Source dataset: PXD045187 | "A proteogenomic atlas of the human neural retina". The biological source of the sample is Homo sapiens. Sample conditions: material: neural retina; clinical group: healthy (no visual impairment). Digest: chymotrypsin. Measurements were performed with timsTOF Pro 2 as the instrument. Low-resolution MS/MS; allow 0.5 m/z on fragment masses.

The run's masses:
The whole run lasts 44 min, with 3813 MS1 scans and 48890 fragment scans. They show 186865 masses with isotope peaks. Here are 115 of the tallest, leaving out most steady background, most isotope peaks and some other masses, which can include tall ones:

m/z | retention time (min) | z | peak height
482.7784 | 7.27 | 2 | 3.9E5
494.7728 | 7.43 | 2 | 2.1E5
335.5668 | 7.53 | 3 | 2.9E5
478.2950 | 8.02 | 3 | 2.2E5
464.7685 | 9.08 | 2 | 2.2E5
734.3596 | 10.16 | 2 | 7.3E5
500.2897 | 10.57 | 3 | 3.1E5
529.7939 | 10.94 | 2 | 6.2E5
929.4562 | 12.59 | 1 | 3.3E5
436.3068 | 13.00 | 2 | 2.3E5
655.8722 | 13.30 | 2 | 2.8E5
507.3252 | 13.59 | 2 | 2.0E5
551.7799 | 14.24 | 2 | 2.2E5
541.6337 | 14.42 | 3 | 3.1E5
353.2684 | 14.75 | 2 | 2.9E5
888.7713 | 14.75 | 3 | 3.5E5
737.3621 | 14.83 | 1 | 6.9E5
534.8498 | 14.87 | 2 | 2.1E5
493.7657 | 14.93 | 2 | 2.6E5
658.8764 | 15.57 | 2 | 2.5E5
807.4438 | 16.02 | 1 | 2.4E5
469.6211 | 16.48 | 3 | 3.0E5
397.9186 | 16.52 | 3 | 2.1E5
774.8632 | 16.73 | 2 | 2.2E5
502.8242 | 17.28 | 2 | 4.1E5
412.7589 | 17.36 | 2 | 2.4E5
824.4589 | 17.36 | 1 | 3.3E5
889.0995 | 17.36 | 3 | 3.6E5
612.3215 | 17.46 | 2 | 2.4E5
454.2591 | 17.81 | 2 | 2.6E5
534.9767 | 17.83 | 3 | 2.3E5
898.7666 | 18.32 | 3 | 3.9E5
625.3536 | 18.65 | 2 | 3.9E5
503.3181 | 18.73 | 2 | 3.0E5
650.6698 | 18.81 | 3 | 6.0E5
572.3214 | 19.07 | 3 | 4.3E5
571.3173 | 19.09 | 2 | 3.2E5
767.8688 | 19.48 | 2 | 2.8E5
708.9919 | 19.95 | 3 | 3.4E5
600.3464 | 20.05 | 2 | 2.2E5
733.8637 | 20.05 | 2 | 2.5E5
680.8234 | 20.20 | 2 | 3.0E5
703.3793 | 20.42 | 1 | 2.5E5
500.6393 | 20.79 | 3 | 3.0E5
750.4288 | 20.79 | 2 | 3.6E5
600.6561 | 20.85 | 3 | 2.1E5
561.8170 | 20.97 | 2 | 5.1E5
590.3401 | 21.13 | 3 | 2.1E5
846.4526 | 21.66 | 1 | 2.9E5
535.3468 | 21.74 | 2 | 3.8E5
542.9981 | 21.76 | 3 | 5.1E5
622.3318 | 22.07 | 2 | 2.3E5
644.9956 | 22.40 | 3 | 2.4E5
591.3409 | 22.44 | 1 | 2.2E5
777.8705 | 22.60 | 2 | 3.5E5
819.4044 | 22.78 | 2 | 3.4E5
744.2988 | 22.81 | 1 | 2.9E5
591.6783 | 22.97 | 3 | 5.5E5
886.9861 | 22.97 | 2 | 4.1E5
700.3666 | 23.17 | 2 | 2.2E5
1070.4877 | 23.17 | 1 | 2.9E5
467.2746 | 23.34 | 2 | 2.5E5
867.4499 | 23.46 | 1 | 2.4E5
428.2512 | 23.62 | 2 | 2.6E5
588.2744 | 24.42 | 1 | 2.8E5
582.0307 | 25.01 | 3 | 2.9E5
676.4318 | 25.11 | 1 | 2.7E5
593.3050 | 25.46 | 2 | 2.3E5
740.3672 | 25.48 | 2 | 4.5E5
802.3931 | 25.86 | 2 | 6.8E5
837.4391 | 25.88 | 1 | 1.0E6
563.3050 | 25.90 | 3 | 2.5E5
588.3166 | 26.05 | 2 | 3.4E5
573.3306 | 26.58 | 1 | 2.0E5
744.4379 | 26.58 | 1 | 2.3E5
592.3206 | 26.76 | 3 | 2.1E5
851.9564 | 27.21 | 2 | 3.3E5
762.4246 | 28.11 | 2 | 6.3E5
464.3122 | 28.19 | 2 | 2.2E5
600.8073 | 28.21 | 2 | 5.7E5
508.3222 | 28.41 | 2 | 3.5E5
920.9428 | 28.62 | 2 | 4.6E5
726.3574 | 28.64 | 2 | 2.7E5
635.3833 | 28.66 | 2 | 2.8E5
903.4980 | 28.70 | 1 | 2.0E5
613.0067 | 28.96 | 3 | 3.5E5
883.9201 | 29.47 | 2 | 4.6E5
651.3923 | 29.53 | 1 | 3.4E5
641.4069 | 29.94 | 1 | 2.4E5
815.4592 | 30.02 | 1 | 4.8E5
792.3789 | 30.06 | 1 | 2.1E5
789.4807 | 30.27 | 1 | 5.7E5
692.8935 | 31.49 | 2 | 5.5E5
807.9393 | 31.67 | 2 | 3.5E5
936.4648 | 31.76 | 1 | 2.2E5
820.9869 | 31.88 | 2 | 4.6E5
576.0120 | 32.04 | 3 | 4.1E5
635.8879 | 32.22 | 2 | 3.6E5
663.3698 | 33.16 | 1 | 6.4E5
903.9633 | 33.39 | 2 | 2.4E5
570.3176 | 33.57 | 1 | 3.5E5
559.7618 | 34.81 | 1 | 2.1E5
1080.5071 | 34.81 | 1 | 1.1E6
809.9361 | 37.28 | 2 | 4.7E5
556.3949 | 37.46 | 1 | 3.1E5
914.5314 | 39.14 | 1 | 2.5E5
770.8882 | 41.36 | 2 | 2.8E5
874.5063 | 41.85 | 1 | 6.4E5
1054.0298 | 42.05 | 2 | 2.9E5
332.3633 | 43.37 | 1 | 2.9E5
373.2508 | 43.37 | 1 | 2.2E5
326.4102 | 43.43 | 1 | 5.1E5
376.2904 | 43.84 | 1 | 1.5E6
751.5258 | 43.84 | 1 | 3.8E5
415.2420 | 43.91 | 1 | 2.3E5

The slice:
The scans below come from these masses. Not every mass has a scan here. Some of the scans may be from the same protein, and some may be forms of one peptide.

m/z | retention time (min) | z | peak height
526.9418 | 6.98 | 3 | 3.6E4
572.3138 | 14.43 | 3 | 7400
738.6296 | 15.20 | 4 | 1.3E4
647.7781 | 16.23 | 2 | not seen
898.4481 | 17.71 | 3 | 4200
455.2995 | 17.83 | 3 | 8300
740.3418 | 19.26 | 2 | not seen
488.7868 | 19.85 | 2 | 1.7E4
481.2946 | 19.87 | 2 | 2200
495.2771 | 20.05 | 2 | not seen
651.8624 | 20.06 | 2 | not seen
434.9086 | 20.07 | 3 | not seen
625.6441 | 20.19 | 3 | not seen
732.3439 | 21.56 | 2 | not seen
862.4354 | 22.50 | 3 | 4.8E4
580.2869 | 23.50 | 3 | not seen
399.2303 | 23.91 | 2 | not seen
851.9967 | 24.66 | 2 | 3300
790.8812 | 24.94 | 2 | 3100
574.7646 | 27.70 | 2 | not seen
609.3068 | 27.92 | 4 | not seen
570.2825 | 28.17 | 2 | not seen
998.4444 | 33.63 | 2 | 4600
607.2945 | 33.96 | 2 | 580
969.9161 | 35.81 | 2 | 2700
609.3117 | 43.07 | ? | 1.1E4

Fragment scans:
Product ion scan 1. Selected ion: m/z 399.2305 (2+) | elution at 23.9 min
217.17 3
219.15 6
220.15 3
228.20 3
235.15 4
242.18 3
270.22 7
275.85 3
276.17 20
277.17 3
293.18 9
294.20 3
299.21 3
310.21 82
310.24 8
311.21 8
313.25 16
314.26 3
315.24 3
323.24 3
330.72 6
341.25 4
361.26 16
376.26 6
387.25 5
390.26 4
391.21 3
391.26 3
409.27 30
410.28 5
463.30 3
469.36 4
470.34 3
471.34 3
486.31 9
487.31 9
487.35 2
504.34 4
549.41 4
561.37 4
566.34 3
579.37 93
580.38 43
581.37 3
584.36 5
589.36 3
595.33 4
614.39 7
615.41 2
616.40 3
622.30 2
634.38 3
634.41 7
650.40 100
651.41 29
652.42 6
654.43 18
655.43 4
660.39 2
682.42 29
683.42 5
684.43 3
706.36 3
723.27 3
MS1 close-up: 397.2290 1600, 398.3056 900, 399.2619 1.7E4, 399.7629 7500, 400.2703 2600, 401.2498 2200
Matches: {"FAGLVKY": "almost certain, 99%"}
Ions assigned: 219.15 (b(2)) | 276.17 (b(3)) | 293.18 (y(2)-NH3) | 310.21 (y(2)) | 361.26 (a(4)) | 409.27 (y(3)) | 410.28 (y(3) M+1) | 579.37 (y(5)) | 580.38 (y(5) M+1) | 616.40 (b(6)) | 650.40 (y(6)) | 651.41 (y(6) M+1)

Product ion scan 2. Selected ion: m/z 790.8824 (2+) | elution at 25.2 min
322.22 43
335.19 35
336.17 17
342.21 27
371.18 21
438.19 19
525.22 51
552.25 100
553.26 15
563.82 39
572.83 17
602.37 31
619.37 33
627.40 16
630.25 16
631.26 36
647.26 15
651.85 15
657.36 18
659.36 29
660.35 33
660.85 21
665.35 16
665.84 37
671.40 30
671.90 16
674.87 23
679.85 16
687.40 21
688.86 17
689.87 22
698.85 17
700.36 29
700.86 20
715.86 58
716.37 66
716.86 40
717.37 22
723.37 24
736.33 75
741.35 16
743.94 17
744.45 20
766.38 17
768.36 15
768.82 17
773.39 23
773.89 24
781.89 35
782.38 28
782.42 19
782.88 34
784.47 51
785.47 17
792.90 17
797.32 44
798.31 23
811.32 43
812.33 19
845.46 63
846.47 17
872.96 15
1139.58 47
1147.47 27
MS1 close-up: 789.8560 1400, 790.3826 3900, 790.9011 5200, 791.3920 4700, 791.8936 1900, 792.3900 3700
Matches: {"AHLLPSPEPSPEGSY": "almost certain, 99%"}
Ions assigned: 322.22 (b(3)) | 552.25 (y(5)) | 553.26 (y(5) M+1) | 563.82 (b(11)(2+)) | 619.37 (b(6)) | 716.37 (b(7)) | 736.33 (y(7)) | 781.89 (p-H2O(2+)) | 845.46 (b(8)) | 846.47 (b(8) M+1)

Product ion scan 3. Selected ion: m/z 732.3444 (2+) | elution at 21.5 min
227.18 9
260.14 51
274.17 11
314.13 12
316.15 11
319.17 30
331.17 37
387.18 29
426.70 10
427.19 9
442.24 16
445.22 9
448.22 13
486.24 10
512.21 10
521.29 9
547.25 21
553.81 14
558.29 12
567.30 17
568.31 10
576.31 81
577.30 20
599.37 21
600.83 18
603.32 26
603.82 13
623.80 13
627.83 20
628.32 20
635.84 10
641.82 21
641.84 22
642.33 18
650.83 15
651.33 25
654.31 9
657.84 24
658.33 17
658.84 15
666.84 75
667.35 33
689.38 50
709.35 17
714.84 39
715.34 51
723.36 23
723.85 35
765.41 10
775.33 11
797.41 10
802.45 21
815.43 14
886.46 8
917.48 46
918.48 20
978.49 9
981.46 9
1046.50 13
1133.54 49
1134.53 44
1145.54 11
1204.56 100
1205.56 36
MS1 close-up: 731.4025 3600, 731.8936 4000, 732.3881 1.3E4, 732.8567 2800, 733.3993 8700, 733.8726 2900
Matches: {"MQASEDLLKEHY": "almost certain, 99%"}
Ions assigned: 260.14 (b(2)) | 314.13 (b(3)-NH3) | 319.17 (y(2)) | 331.17 (b(3)) | 448.22 (y(3)) | 547.25 (b(5)) | 558.29 (y(4)-H2O or y(9)-H2O(2+)) | 567.30 (y(9)(2+)) | 576.31 (y(4)) | 577.30 (y(4) M+1) | 666.84 (y(11)(2+)) | 689.38 (y(5)) | 723.36 (p-H2O(2+)) | 775.33 (b(7)) | 802.45 (y(6)) | 917.48 (y(7)) | 918.48 (y(7) M+1) | 1046.50 (y(8)) | 1133.54 (y(9)) | 1134.53 (y(9) M+1) | 1145.54 (b(10)) | 1204.56 (y(10)) | 1205.56 (y(10) M+1)

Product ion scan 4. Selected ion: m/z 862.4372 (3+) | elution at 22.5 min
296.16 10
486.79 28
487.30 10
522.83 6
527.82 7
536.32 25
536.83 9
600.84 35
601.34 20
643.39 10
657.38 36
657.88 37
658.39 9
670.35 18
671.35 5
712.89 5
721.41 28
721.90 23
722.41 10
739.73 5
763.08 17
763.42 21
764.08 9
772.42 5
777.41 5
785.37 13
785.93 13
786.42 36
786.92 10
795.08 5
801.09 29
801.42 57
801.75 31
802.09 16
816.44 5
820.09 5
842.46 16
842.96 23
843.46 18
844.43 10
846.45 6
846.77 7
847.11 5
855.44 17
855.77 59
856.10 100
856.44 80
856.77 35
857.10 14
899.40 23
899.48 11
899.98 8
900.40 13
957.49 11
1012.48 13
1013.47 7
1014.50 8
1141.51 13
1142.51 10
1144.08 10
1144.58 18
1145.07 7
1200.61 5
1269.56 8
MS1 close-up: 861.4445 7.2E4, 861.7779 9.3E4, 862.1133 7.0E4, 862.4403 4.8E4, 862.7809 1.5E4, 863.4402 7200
Matches: {"VLC[Carbamidomethyl]YLHDLGIMHRDVKM[Oxidation]ENIL": "about even, 45%", "VLC[Carbamidomethyl]YLHDLGIM[Oxidation]HRDVKMENIL": "less likely, 35%", "VHFTERSFDLLVKNLNGKSYSM": "less likely, 10%"}
Ions assigned (first sequence): 536.32 (b(4) or b(9)(2+)) | 600.84 (y(15)(3+)) | 763.42 (y(6)) | 777.41 (y(13)-H2O(2+)) | 786.42 (b(6) or y(13)(2+)) | 842.96 (y(14)(2+)) | 856.44 (p-H2O(3+)) | 1014.50 (b(8))

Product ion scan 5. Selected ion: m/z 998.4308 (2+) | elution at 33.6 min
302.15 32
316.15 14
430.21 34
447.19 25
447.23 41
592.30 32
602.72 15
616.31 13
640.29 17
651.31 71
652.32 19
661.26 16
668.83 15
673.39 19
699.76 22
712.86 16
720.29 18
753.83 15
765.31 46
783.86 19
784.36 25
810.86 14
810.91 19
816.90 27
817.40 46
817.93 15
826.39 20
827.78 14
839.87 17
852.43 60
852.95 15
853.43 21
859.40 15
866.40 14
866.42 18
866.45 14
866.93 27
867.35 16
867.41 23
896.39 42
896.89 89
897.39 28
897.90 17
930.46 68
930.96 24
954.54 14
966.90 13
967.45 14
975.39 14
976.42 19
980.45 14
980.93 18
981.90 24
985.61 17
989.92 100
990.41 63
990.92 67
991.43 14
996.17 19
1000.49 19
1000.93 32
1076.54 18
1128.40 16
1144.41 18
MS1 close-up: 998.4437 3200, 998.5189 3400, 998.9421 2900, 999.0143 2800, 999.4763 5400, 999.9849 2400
Matches: {"FHPEELVDYTSC[Carbamidomethyl]AQNW": "almost certain, 99%"}
Ions assigned: 447.23 (y(3)) | 640.29 (b(5)) | 661.26 (y(5)-NH3) | 765.31 (y(6)) | 852.43 (b(7)) | 866.42 (y(7)) | 896.39 (b(15)(2+)) | 967.45 (b(8)) | 990.41 (p-NH3(2+)) | 1144.41 (y(9))

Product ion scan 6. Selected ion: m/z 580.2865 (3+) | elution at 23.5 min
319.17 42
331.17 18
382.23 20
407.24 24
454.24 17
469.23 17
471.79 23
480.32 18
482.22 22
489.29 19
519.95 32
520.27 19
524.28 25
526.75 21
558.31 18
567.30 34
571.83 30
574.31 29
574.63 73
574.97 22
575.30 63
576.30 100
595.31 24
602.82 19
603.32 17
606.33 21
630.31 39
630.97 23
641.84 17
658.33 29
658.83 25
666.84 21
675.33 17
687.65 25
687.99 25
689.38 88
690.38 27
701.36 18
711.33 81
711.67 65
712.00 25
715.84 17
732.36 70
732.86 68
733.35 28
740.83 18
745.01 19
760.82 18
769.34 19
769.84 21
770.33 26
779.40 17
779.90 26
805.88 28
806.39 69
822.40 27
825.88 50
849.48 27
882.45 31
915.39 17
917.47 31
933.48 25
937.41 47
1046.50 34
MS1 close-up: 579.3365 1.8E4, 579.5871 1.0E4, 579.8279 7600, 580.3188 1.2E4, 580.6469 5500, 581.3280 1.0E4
Against scan 3, the neutral mass is about 275.16 Da heavier. Recurring here: scan 3's y(2), y(4), y(5), y(7), y(8), y(9)(2+) and y(11)(2+). Moved by the same mass: that scan's b(3) to 606.33 (b(5) here), b(5) to 822.40 (b(7) here).
Matches: {"KFMQASEDLLKEHY": "almost certain, 99%"}
Ions assigned: 319.17 (y(2)) | 407.24 (b(3)) | 469.23 (b(8)(2+)) | 519.95 (b(13)(3+)) | 558.31 (y(4)-H2O or y(9)-H2O(2+)) | 567.30 (y(9)(2+)) | 574.63 (p-H2O(3+)) | 576.30 (y(4)) | 602.82 (y(10)(2+)) | 606.33 (b(5)) | 666.84 (y(11)(2+)) | 675.33 (b(6)-H2O) | 689.38 (y(5)) | 690.38 (y(5) M+1) | 711.33 (b(12)(2+)) | 732.36 (y(12)(2+)) | 779.40 (b(13)(2+)) | 805.88 (y(13)(2+)) | 822.40 (b(7)) | 917.47 (y(7)) | 937.41 (b(8)) | 1046.50 (y(8))

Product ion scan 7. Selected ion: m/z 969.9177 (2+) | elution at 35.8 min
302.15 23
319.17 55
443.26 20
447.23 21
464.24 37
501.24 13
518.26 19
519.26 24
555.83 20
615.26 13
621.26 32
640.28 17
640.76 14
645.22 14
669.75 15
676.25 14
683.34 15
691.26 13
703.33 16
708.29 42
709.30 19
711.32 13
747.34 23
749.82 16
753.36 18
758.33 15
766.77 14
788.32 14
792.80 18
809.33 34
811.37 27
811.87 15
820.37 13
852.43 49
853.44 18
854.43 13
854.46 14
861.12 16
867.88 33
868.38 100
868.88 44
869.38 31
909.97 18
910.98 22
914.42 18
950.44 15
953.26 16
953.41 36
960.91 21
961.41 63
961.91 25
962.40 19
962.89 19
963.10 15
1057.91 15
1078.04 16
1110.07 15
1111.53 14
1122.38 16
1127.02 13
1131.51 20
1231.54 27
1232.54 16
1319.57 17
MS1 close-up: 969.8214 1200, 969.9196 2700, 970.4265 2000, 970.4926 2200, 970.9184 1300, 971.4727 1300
Compared with scan 5, this peptide measures about 57.03 Da lighter. Recurring here: scan 5's b(5), b(7) and y(3). Moved by the same mass, divided by the ion's charge: that scan's b(15)(2+) to 867.88, y(6) to 708.29, y(7) to 809.33.
Matches: {"FHPEELVDYTSCAQNW": "almost certain, 99%"}
Ions assigned: 302.15 (y(2)-NH3) | 319.17 (y(2)) | 447.23 (y(3)) | 501.24 (y(4)-NH3) | 518.26 (y(4)) | 621.26 (y(5)) | 640.28 (b(5)) | 691.26 (y(6)-NH3) | 708.29 (y(6)) | 709.30 (y(6) M+1) | 753.36 (b(6)) | 809.33 (y(7)) | 852.43 (b(7)) | 853.44 (b(7) M+1) | 867.88 (b(15)(2+)) | 961.41 (p-H2O(2+)) | 1231.54 (b(10)) | 1232.54 (b(10) M+1)

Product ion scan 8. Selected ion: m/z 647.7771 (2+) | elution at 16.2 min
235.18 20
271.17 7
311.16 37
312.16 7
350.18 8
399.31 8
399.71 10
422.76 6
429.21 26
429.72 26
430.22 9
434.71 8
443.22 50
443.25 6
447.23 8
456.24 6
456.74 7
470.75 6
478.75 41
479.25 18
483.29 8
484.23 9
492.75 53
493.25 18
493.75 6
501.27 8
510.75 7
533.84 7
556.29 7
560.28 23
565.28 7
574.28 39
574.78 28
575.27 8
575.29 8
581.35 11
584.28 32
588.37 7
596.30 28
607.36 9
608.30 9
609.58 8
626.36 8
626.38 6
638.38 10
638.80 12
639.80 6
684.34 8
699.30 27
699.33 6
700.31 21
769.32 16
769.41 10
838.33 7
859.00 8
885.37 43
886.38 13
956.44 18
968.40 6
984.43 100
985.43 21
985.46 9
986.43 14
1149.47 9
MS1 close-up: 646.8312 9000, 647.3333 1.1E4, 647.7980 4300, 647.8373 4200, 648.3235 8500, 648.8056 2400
Matches: {"KSC[Carbamidomethyl]AHDWVYE": "almost certain, 99%"}
Ions assigned: 311.16 (y(2)) | 350.18 (b(6)(2+)) | 429.21 (b(4)-H2O) | 443.22 (b(7)(2+)) | 447.23 (b(4)) | 492.75 (b(8)(2+)) | 556.29 (a(5)) | 574.28 (b(9)(2+)) | 584.28 (b(5)) | 596.30 (y(4)) | 638.80 (p-H2O(2+)) | 699.30 (b(6)) | 885.37 (b(7)) | 886.38 (b(7) M+1) | 956.44 (a(8)) | 984.43 (b(8)) | 985.43 (b(8) M+1)

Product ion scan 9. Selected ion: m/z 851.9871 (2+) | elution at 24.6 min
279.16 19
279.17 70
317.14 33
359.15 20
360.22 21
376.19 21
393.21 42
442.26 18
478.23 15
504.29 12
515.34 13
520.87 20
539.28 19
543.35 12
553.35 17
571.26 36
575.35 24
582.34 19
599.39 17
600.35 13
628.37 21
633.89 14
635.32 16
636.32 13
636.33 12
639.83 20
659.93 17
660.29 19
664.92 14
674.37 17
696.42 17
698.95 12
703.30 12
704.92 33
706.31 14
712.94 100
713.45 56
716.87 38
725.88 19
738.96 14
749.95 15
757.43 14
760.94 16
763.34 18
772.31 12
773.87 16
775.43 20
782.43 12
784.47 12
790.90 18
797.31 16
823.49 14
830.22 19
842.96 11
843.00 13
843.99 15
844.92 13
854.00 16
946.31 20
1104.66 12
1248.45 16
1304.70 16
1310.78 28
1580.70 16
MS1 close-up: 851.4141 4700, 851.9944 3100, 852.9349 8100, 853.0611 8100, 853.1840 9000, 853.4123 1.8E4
Matches: {"IASQTVKKVIEINPY": "more likely than not, 65%"}
Ions assigned: 279.17 (y(2)) | 376.19 (y(3)-NH3) | 393.21 (y(3)) | 582.34 (b(6)-H2O) | 635.32 (y(5)) | 712.94 (b(13)(2+)) | 716.87 (y(12)(2+)) | 843.00 (p-H2O(2+)) | 1310.78 (b(12))

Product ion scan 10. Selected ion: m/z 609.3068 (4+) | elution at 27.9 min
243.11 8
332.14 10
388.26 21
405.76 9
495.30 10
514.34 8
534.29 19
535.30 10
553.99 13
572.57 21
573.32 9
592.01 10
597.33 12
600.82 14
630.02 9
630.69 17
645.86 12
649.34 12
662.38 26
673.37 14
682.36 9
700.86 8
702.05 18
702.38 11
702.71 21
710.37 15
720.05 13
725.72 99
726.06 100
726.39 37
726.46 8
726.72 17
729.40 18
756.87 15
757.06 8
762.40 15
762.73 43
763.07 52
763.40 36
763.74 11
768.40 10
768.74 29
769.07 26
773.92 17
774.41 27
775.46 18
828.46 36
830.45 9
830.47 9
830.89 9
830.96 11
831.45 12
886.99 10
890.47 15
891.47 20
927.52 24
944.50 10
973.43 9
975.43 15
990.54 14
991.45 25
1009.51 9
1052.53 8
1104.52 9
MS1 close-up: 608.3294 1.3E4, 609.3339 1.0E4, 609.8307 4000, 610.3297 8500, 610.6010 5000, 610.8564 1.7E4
Matches: {"MQASEDLLKEHYVDLKDRPF": "almost certain, 99%"}
Ions assigned: 243.11 (b(2)-NH3) | 388.26 (y(6)(2+) or b(7)(2+)) | 495.30 (y(8)(2+)) | 534.29 (y(4)) | 592.01 (y(14)(3+) or b(15)(3+)) | 662.38 (y(5)) | 700.86 (y(11)-H2O(2+)) | 726.06 (y(18)(3+)) | 773.92 (y(12)(2+)) | 830.45 (b(14)(2+) or y(13)(2+)) | 886.99 (b(15)(2+) or y(14)(2+)) | 890.47 (y(7)) | 944.50 (y(15)(2+)) | 1009.51 (y(16)(2+)) | 1052.53 (y(17)(2+))

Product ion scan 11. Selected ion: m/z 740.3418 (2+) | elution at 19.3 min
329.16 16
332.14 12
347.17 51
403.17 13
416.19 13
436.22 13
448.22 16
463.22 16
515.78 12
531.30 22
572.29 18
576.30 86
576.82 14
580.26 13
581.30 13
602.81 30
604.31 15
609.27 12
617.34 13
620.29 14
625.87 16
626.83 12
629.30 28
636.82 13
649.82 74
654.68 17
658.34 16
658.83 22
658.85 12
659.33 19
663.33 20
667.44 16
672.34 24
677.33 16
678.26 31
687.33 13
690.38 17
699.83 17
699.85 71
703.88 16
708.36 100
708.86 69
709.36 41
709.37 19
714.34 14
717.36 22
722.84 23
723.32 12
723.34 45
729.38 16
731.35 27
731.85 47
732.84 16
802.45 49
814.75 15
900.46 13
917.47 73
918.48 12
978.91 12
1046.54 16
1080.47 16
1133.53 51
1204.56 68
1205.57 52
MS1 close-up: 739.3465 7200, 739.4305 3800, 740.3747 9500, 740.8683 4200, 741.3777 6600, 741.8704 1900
Relative to scan 3, the neutral mass is about 15.99 Da heavier. The peaks in common include scan 3's y(3), y(4), y(6), y(7), y(8), y(9) and y(10). Shifted by that mass: that scan's b(3) to 347.17.
Matches: {"M[Oxidation]QASEDLLKEHY": "almost certain, 99%"}
Ions assigned: 329.16 (b(3)-H2O) | 347.17 (b(3)) | 416.19 (b(4)-H2O) | 448.22 (y(3)) | 576.30 (y(4)) | 602.81 (y(10)(2+)) | 649.82 (b(11)(2+)) | 672.34 (y(5)-NH3) | 678.26 (b(6)) | 731.35 (p-H2O(2+)) | 802.45 (y(6)) | 900.46 (y(7)-NH3) | 917.47 (y(7)) | 918.48 (y(7) M+1) | 1046.54 (y(8)) | 1133.53 (y(9)) | 1204.56 (y(10)) | 1205.57 (y(10) M+1)

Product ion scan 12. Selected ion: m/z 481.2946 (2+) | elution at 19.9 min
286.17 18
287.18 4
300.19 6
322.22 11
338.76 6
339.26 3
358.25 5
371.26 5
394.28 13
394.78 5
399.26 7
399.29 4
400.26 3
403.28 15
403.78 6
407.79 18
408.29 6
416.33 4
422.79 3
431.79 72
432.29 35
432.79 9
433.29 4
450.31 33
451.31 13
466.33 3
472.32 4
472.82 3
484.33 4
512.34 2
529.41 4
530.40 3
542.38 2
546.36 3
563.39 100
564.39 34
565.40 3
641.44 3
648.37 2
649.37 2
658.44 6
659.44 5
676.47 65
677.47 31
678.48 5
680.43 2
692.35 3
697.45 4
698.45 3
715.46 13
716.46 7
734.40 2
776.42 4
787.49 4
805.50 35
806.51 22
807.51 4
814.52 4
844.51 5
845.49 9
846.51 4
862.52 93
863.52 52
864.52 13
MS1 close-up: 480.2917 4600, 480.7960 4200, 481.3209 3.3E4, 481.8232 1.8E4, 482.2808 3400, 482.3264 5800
Matches: {"VGEIIKRF": "almost certain, 99%"}
Ions assigned: 286.17 (b(3)) | 322.22 (y(2)) | 371.26 (a(4)) | 394.28 (y(6)-H2O(2+)) | 399.26 (b(4)) | 403.28 (y(6)(2+)) | 431.79 (y(7)(2+)) | 450.31 (y(3)) | 451.31 (y(3) M+1) | 484.33 (a(5)) | 512.34 (b(5)) | 546.36 (y(4)-NH3) | 563.39 (y(4)) | 564.39 (y(4) M+1) | 676.47 (y(5)) | 677.47 (y(5) M+1) | 787.49 (y(6)-H2O) | 805.50 (y(6)) | 806.51 (y(6) M+1) | 844.51 (y(7)-H2O) | 845.49 (y(7)-NH3) | 846.51 (y(7)-NH3 M+1) | 862.52 (y(7)) | 863.52 (y(7) M+1)

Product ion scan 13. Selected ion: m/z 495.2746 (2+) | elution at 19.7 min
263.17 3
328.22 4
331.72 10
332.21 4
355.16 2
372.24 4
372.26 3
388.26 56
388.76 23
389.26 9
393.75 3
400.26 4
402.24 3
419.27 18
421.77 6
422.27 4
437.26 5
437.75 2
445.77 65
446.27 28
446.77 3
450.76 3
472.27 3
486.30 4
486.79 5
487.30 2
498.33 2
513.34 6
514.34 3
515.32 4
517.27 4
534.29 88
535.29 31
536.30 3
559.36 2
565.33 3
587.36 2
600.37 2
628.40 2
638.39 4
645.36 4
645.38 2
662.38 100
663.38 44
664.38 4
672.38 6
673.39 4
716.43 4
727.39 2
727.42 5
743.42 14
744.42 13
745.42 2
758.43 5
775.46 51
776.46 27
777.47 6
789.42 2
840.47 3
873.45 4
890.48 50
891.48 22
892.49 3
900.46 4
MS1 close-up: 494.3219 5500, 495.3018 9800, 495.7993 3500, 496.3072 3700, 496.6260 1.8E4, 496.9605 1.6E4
Compared with scan 10, the neutral mass is about 1444.66 Da lighter. Shared peaks include scan 10's y(4), y(5) and y(7).
Matches: {"VDLKDRPF": "almost certain, 99%"}
Ions assigned: 263.17 (y(2)) | 328.22 (b(3)) | 331.72 (y(5)(2+)) | 388.26 (y(6)(2+)) | 402.24 (y(3)-NH3) | 419.27 (y(3)) | 445.77 (y(7)(2+)) | 517.27 (y(4)-NH3) | 534.29 (y(4)) | 535.29 (y(4) M+1) | 645.36 (y(5)-NH3) | 662.38 (y(5)) | 663.38 (y(5) M+1) | 727.42 (b(6)) | 758.43 (y(6)-NH3) | 775.46 (y(6)) | 776.46 (y(6) M+1) | 873.45 (y(7)-NH3) | 890.48 (y(7)) | 891.48 (y(7) M+1)

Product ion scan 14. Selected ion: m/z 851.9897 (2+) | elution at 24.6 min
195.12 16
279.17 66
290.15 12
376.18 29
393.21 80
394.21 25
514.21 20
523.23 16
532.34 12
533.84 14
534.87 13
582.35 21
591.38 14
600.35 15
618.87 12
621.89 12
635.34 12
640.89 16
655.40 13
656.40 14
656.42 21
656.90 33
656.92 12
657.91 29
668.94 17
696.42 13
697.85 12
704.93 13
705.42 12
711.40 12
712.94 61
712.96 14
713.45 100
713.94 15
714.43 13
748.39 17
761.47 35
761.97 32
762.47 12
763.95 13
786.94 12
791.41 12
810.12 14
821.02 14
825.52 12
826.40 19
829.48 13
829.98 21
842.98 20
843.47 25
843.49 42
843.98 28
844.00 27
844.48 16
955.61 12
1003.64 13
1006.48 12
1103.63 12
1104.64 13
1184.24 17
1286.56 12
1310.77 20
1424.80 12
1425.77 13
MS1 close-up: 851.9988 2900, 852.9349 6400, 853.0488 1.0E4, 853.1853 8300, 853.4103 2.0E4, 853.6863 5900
Matches: {"IASQTVKKVIEINPY": "highly likely, 90%"}
Ions assigned: 279.17 (y(2)) | 376.18 (y(3)-NH3) | 393.21 (y(3)) | 394.21 (y(3) M+1) | 582.35 (b(6)-H2O) | 600.35 (b(6)) | 635.34 (y(5)) | 711.40 (b(7)-NH3) | 712.94 (b(13)(2+)) | 748.39 (y(6)) | 761.47 (b(14)(2+)) | 829.48 (y(7)-H2O) | 842.98 (p-H2O(2+)) | 955.61 (b(9)) | 1103.63 (y(9)) | 1310.77 (b(12)) | 1424.80 (b(13))

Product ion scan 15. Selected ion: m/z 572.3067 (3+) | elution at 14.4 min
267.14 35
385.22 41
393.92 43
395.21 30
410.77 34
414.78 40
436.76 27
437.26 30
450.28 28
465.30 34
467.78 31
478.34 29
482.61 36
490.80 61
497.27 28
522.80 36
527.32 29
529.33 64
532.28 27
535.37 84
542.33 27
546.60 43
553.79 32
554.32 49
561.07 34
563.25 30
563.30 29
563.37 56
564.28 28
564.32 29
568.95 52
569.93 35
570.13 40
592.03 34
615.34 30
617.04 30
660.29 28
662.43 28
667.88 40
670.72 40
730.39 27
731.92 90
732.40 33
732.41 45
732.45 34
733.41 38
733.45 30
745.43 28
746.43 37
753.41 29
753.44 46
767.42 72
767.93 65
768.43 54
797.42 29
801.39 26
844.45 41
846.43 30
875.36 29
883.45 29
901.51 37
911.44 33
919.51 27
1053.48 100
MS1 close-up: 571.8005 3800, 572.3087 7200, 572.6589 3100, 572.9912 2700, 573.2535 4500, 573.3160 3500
Matches: {"RHGVIVAADSRATAGAY": "highly likely, 90%"}
Ions assigned: 450.28 (b(4)) | 527.32 (y(11)(2+)) | 563.37 (b(5)) | 662.43 (b(6)) | 667.88 (b(13)(2+)) | 731.92 (b(15)(2+)) | 767.42 (b(16)(2+)) | 911.44 (y(9)) | 919.51 (b(9)) | 1053.48 (y(11))

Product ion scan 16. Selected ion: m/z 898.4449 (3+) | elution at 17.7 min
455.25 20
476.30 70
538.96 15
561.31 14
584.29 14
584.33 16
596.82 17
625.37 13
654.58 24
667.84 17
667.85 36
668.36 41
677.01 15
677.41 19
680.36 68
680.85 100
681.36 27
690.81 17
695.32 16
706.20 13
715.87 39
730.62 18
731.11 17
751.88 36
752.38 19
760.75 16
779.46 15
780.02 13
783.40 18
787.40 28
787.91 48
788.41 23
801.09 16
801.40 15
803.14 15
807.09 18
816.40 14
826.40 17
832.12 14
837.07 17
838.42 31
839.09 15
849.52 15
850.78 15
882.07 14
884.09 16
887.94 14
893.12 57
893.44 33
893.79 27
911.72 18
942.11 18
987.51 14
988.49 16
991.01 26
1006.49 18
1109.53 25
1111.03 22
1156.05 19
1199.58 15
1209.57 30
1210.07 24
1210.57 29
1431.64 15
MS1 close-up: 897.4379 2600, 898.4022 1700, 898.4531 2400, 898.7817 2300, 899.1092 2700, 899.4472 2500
Matches: {"GHTWQVQDKIDANNVAYTTGKLSF": "less likely, 25%"}
Ions assigned: 690.81 (b(12)(2+)) | 987.51 (y(9)) | 1199.58 (y(21)(2+))

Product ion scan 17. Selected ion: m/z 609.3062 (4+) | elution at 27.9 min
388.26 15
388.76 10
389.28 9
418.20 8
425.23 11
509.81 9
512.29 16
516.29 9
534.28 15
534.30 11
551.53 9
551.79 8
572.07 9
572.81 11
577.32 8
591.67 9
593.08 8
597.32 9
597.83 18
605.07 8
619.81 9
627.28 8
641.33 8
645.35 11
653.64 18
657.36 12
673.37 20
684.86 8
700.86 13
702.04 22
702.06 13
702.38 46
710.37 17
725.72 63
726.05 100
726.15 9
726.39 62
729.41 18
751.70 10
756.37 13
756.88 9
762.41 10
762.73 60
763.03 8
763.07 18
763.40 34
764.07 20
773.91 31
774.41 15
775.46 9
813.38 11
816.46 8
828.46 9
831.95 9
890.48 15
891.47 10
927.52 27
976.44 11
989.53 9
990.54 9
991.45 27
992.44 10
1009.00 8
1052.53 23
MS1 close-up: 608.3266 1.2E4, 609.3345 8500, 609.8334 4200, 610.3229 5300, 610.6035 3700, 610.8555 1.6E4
The same precursor as scan 10 and at about the same time. Shared peaks include that scan's y(4), y(7), y(12)(2+), y(17)(2+) and y(18)(3+).
Matches: {"MQASEDLLKEHYVDLKDRPF": "almost certain, 99%"}
Ions assigned: 418.20 (b(4)) | 534.28 (y(4)) | 605.07 (p-H2O(4+)) | 702.38 (y(17)(3+)) | 726.05 (y(18)(3+)) | 773.91 (y(12)(2+)) | 890.48 (y(7)) | 891.47 (y(7) M+1) | 989.53 (y(8)) | 1052.53 (y(17)(2+))

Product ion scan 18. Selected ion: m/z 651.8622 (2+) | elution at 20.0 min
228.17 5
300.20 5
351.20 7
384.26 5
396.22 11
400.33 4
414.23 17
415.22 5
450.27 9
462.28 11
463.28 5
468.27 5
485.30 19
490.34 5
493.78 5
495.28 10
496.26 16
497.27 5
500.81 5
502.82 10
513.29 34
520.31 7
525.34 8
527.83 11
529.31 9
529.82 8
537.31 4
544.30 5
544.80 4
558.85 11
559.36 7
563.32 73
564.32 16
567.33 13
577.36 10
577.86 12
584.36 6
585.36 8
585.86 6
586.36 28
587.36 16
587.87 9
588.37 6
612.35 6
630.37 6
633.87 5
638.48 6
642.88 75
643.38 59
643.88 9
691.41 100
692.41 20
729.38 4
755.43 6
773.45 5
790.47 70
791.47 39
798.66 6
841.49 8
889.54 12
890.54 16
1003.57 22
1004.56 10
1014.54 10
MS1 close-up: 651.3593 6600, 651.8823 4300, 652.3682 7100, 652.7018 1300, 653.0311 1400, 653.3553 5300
Matches: {"EGLNVVKTGRVM": "almost certain, 99%"}
Ions assigned: 300.20 (b(3)) | 396.22 (b(4)-H2O) | 414.23 (b(4)) | 415.22 (b(4) M+1) | 462.28 (y(4)) | 485.30 (a(5)) | 495.28 (b(5)-H2O) | 496.26 (b(5)-NH3) | 497.27 (b(5)-NH3 M+1) | 513.29 (b(5)) | 527.83 (b(10)(2+)) | 558.85 (y(10)(2+)) | 563.32 (y(5)) | 564.32 (y(5) M+1) | 577.36 (b(11)(2+)) | 584.36 (a(6)) | 612.35 (b(6)) | 642.88 (p-H2O(2+)) | 691.41 (y(6)) | 692.41 (y(6) M+1) | 773.45 (y(7)-NH3) | 790.47 (y(7)) | 791.47 (y(7) M+1) | 841.49 (b(8)) | 889.54 (y(8)) | 1003.57 (y(9)) | 1004.56 (y(9) M+1)

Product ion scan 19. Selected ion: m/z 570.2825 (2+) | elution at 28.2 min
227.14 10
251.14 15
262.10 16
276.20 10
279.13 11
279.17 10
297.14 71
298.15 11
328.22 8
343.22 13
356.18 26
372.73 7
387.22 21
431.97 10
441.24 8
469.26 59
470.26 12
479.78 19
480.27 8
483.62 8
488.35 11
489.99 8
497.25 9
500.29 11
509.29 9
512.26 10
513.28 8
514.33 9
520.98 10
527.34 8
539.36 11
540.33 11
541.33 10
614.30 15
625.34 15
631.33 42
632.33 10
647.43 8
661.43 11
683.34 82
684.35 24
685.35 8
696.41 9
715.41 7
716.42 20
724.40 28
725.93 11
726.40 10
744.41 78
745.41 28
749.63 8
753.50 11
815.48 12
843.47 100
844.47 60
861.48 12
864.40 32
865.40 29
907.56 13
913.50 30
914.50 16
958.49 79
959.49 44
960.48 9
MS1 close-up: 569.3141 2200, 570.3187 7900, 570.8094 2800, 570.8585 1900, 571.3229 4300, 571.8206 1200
Matches: {"FKPEELVDY": "almost certain, 99%"}
Ions assigned: 276.20 (b(2)) | 279.13 (y(2)-H2O) | 297.14 (y(2)) | 356.18 (b(3)-NH3) | 372.73 (b(6)(2+)) | 509.29 (y(4)) | 614.30 (b(5)-NH3) | 631.33 (b(5)) | 632.33 (b(5) M+1) | 716.42 (a(6)) | 726.40 (b(6)-H2O) | 744.41 (b(6)) | 745.41 (b(6) M+1) | 815.48 (a(7)) | 843.47 (b(7)) | 844.47 (b(7) M+1) | 864.40 (y(7)) | 958.49 (b(8)) | 959.49 (b(8) M+1)

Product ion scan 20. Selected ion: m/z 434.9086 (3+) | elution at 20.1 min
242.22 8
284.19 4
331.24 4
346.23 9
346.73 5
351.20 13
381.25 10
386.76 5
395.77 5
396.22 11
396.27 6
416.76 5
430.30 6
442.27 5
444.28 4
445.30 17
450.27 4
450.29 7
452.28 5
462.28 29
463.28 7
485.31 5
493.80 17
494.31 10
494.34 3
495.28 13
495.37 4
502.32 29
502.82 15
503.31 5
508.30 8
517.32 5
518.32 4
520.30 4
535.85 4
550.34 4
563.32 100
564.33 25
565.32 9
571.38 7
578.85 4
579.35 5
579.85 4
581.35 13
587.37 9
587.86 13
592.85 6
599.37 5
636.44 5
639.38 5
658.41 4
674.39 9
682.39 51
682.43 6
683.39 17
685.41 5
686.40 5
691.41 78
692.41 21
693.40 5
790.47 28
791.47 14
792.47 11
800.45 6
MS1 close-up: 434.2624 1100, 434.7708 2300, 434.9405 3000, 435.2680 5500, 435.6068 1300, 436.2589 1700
The same neutral mass as scan 18, in a different charge state and at about the same time. Recurring here: that scan's y(4), y(5), y(6) and y(7).
Matches: {"EGLNVVKTGRVM": "almost certain, 99%"}
Ions assigned: 346.23 (y(6)(2+)) | 395.77 (y(7)(2+)) | 445.30 (y(8)(2+) or y(4)-NH3) | 462.28 (y(4)) | 463.28 (y(4) M+1) | 495.28 (b(5)-H2O) | 502.32 (y(9)(2+)) | 563.32 (y(5)) | 564.33 (y(5) M+1) | 587.37 (y(11)(2+)) | 691.41 (y(6)) | 692.41 (y(6) M+1) | 790.47 (y(7)) | 791.47 (y(7) M+1)

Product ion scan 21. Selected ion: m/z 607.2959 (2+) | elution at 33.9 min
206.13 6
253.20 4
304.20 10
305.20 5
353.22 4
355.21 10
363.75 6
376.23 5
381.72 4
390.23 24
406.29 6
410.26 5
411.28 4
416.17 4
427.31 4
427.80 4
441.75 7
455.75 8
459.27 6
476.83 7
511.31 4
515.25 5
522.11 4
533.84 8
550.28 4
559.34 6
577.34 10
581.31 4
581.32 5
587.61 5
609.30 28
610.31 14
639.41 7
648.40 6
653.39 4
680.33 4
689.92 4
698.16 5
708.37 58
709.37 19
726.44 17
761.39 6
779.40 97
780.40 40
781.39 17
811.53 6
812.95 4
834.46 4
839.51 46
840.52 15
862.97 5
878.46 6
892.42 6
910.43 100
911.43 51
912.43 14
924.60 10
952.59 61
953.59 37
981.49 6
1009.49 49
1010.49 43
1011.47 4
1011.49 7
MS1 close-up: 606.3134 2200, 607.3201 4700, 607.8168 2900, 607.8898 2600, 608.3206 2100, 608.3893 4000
Matches: {"MHSGPVVAMVW": "almost certain, 99%"}
Ions assigned: 304.20 (y(2)) | 390.23 (b(8)(2+)) | 581.32 (a(6)) | 609.30 (b(6)) | 610.31 (b(6) M+1) | 680.33 (a(7)) | 708.37 (b(7)) | 709.37 (b(7) M+1) | 761.39 (b(8)-H2O) | 779.40 (b(8)) | 780.40 (b(8) M+1) | 892.42 (b(9)-H2O) | 910.43 (b(9)) | 911.43 (b(9) M+1) | 981.49 (a(10)) | 1009.49 (b(10))

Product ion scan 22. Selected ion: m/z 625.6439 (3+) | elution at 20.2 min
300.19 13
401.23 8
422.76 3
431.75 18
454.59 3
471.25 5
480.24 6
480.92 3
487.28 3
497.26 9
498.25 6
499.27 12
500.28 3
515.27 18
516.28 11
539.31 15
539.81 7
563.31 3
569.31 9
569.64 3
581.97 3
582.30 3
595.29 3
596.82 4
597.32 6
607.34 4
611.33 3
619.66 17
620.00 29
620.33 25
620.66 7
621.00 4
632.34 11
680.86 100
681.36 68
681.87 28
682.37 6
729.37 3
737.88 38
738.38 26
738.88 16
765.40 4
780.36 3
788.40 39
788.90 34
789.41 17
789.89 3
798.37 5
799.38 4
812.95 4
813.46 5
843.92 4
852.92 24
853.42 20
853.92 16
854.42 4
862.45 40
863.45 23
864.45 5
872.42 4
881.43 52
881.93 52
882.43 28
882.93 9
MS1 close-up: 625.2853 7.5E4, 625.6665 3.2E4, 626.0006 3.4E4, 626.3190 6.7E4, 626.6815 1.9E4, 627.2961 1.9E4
Matches: {"LGETNPADSKPGTIRGDF": "almost certain, 99%"}
Ions assigned: 300.19 (b(3)) | 401.23 (b(4)) | 431.75 (y(8)(2+)) | 497.26 (b(5)-H2O) | 515.27 (b(5)) | 539.31 (y(10)(2+)) | 569.31 (y(16)(3+)) | 595.29 (b(6)-NH3) | 596.82 (y(11)(2+)) | 607.34 (y(5)) | 620.00 (p-H2O(3+)) | 632.34 (y(12)(2+)) | 680.86 (y(13)(2+)) | 737.88 (y(14)(2+)) | 765.40 (y(7)) | 788.40 (y(15)(2+)) | 798.37 (b(8)) | 852.92 (y(16)(2+)) | 862.45 (y(8)) | 863.45 (y(8) M+1) | 881.43 (y(17)(2+))

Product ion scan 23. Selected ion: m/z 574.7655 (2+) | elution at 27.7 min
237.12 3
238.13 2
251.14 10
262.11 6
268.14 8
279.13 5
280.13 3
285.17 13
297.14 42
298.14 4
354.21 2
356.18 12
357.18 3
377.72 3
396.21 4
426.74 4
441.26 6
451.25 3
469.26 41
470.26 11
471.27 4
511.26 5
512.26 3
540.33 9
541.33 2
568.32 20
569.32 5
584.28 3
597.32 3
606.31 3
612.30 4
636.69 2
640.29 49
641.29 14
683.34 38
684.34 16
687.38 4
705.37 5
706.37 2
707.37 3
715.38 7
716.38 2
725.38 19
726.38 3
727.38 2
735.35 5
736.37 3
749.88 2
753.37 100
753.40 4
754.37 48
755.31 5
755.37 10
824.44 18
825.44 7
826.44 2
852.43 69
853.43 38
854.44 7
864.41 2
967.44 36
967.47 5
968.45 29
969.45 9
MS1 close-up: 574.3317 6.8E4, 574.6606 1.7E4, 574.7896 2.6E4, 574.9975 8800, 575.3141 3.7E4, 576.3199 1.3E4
Relative to scan 7, the neutral mass is about 790.30 Da lighter. Shared peaks include that scan's b(5), b(6) and b(7).
Matches: {"FHPEELVDY": "almost certain, 99%"}
Ions assigned: 268.14 (b(2)-NH3) | 279.13 (y(2)-H2O) | 285.17 (b(2)) | 297.14 (y(2)) | 354.21 (a(3)) | 396.21 (y(3)) | 511.26 (b(4)) | 612.30 (a(5)) | 640.29 (b(5)) | 641.29 (b(5) M+1) | 725.38 (a(6)) | 735.35 (b(6)-H2O) | 736.37 (b(6)-H2O M+1) | 753.37 (b(6)) | 824.44 (a(7)) | 852.43 (b(7)) | 853.43 (b(7) M+1) | 864.41 (y(7)) | 967.44 (b(8))

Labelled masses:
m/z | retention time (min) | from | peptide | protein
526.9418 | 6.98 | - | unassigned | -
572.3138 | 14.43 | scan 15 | RHGVIVAADSRATAGAY | PSMB5
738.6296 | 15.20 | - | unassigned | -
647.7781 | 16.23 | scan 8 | KSC[Carbamidomethyl]AHDWVYE | a variant or close relative of NME1
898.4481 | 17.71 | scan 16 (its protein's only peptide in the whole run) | GHTWQVQDKIDANNVAYTTGKLSF (only a guess) | BBOX1, if the peptide is right (rests on one peptide)
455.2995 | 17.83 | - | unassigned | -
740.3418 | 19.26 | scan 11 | M[Oxidation]QASEDLLKEHY | NME1 (or a close relative)
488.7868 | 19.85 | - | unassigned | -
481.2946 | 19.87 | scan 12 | VGEIIKRF | NME1 (or a close relative)
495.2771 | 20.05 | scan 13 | VDLKDRPF | NME1 (or a close relative)
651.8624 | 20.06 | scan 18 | EGLNVVKTGRVM | NME1 (or a close relative)
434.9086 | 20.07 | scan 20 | EGLNVVKTGRVM | NME1 (or a close relative)
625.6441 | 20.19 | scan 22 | LGETNPADSKPGTIRGDF | NME1 (or a close relative)
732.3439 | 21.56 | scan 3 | MQASEDLLKEHY | NME1 (or a close relative)
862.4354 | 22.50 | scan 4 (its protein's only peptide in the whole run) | VLC[Carbamidomethyl]YLHDLGIMHRDVKM[Oxidation]ENIL (only a guess) | RSKR, if the peptide is right (rests on one peptide)
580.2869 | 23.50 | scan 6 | KFMQASEDLLKEHY | NME1 (or a close relative)
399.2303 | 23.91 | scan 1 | FAGLVKY | NME1 (or a close relative)
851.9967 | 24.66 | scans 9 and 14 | IASQTVKKVIEINPY | PSMB5
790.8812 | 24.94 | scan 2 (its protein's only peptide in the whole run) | AHLLPSPEPSPEGSY | RAVER1 (rests on one peptide)
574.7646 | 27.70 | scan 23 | FHPEELVDY | NME1
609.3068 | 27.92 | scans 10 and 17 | MQASEDLLKEHYVDLKDRPF | NME1 (or a close relative)
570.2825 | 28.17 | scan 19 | FKPEELVDY | a variant or close relative of NME1
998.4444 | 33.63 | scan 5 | FHPEELVDYTSC[Carbamidomethyl]AQNW | NME1
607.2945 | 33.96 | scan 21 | MHSGPVVAMVW | NME1 (or a close relative)
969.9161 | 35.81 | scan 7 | FHPEELVDYTSCAQNW | NME1
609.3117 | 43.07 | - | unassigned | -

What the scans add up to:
- Scans 1, 3, 5, 6, 7, 8, 10, 11, 12, 13, 17, 18, 19, 20, 21, 22 and 23: 13 peptides of Nucleoside diphosphate kinase A (NME1, P15531) or of its close relatives.
- Scans 14 and 15: 2 peptides of Proteasome subunit beta type-5 (PSMB5, P28074). These scans cover residues 68-99 of its 263 residues. Scan 9 may belong here too.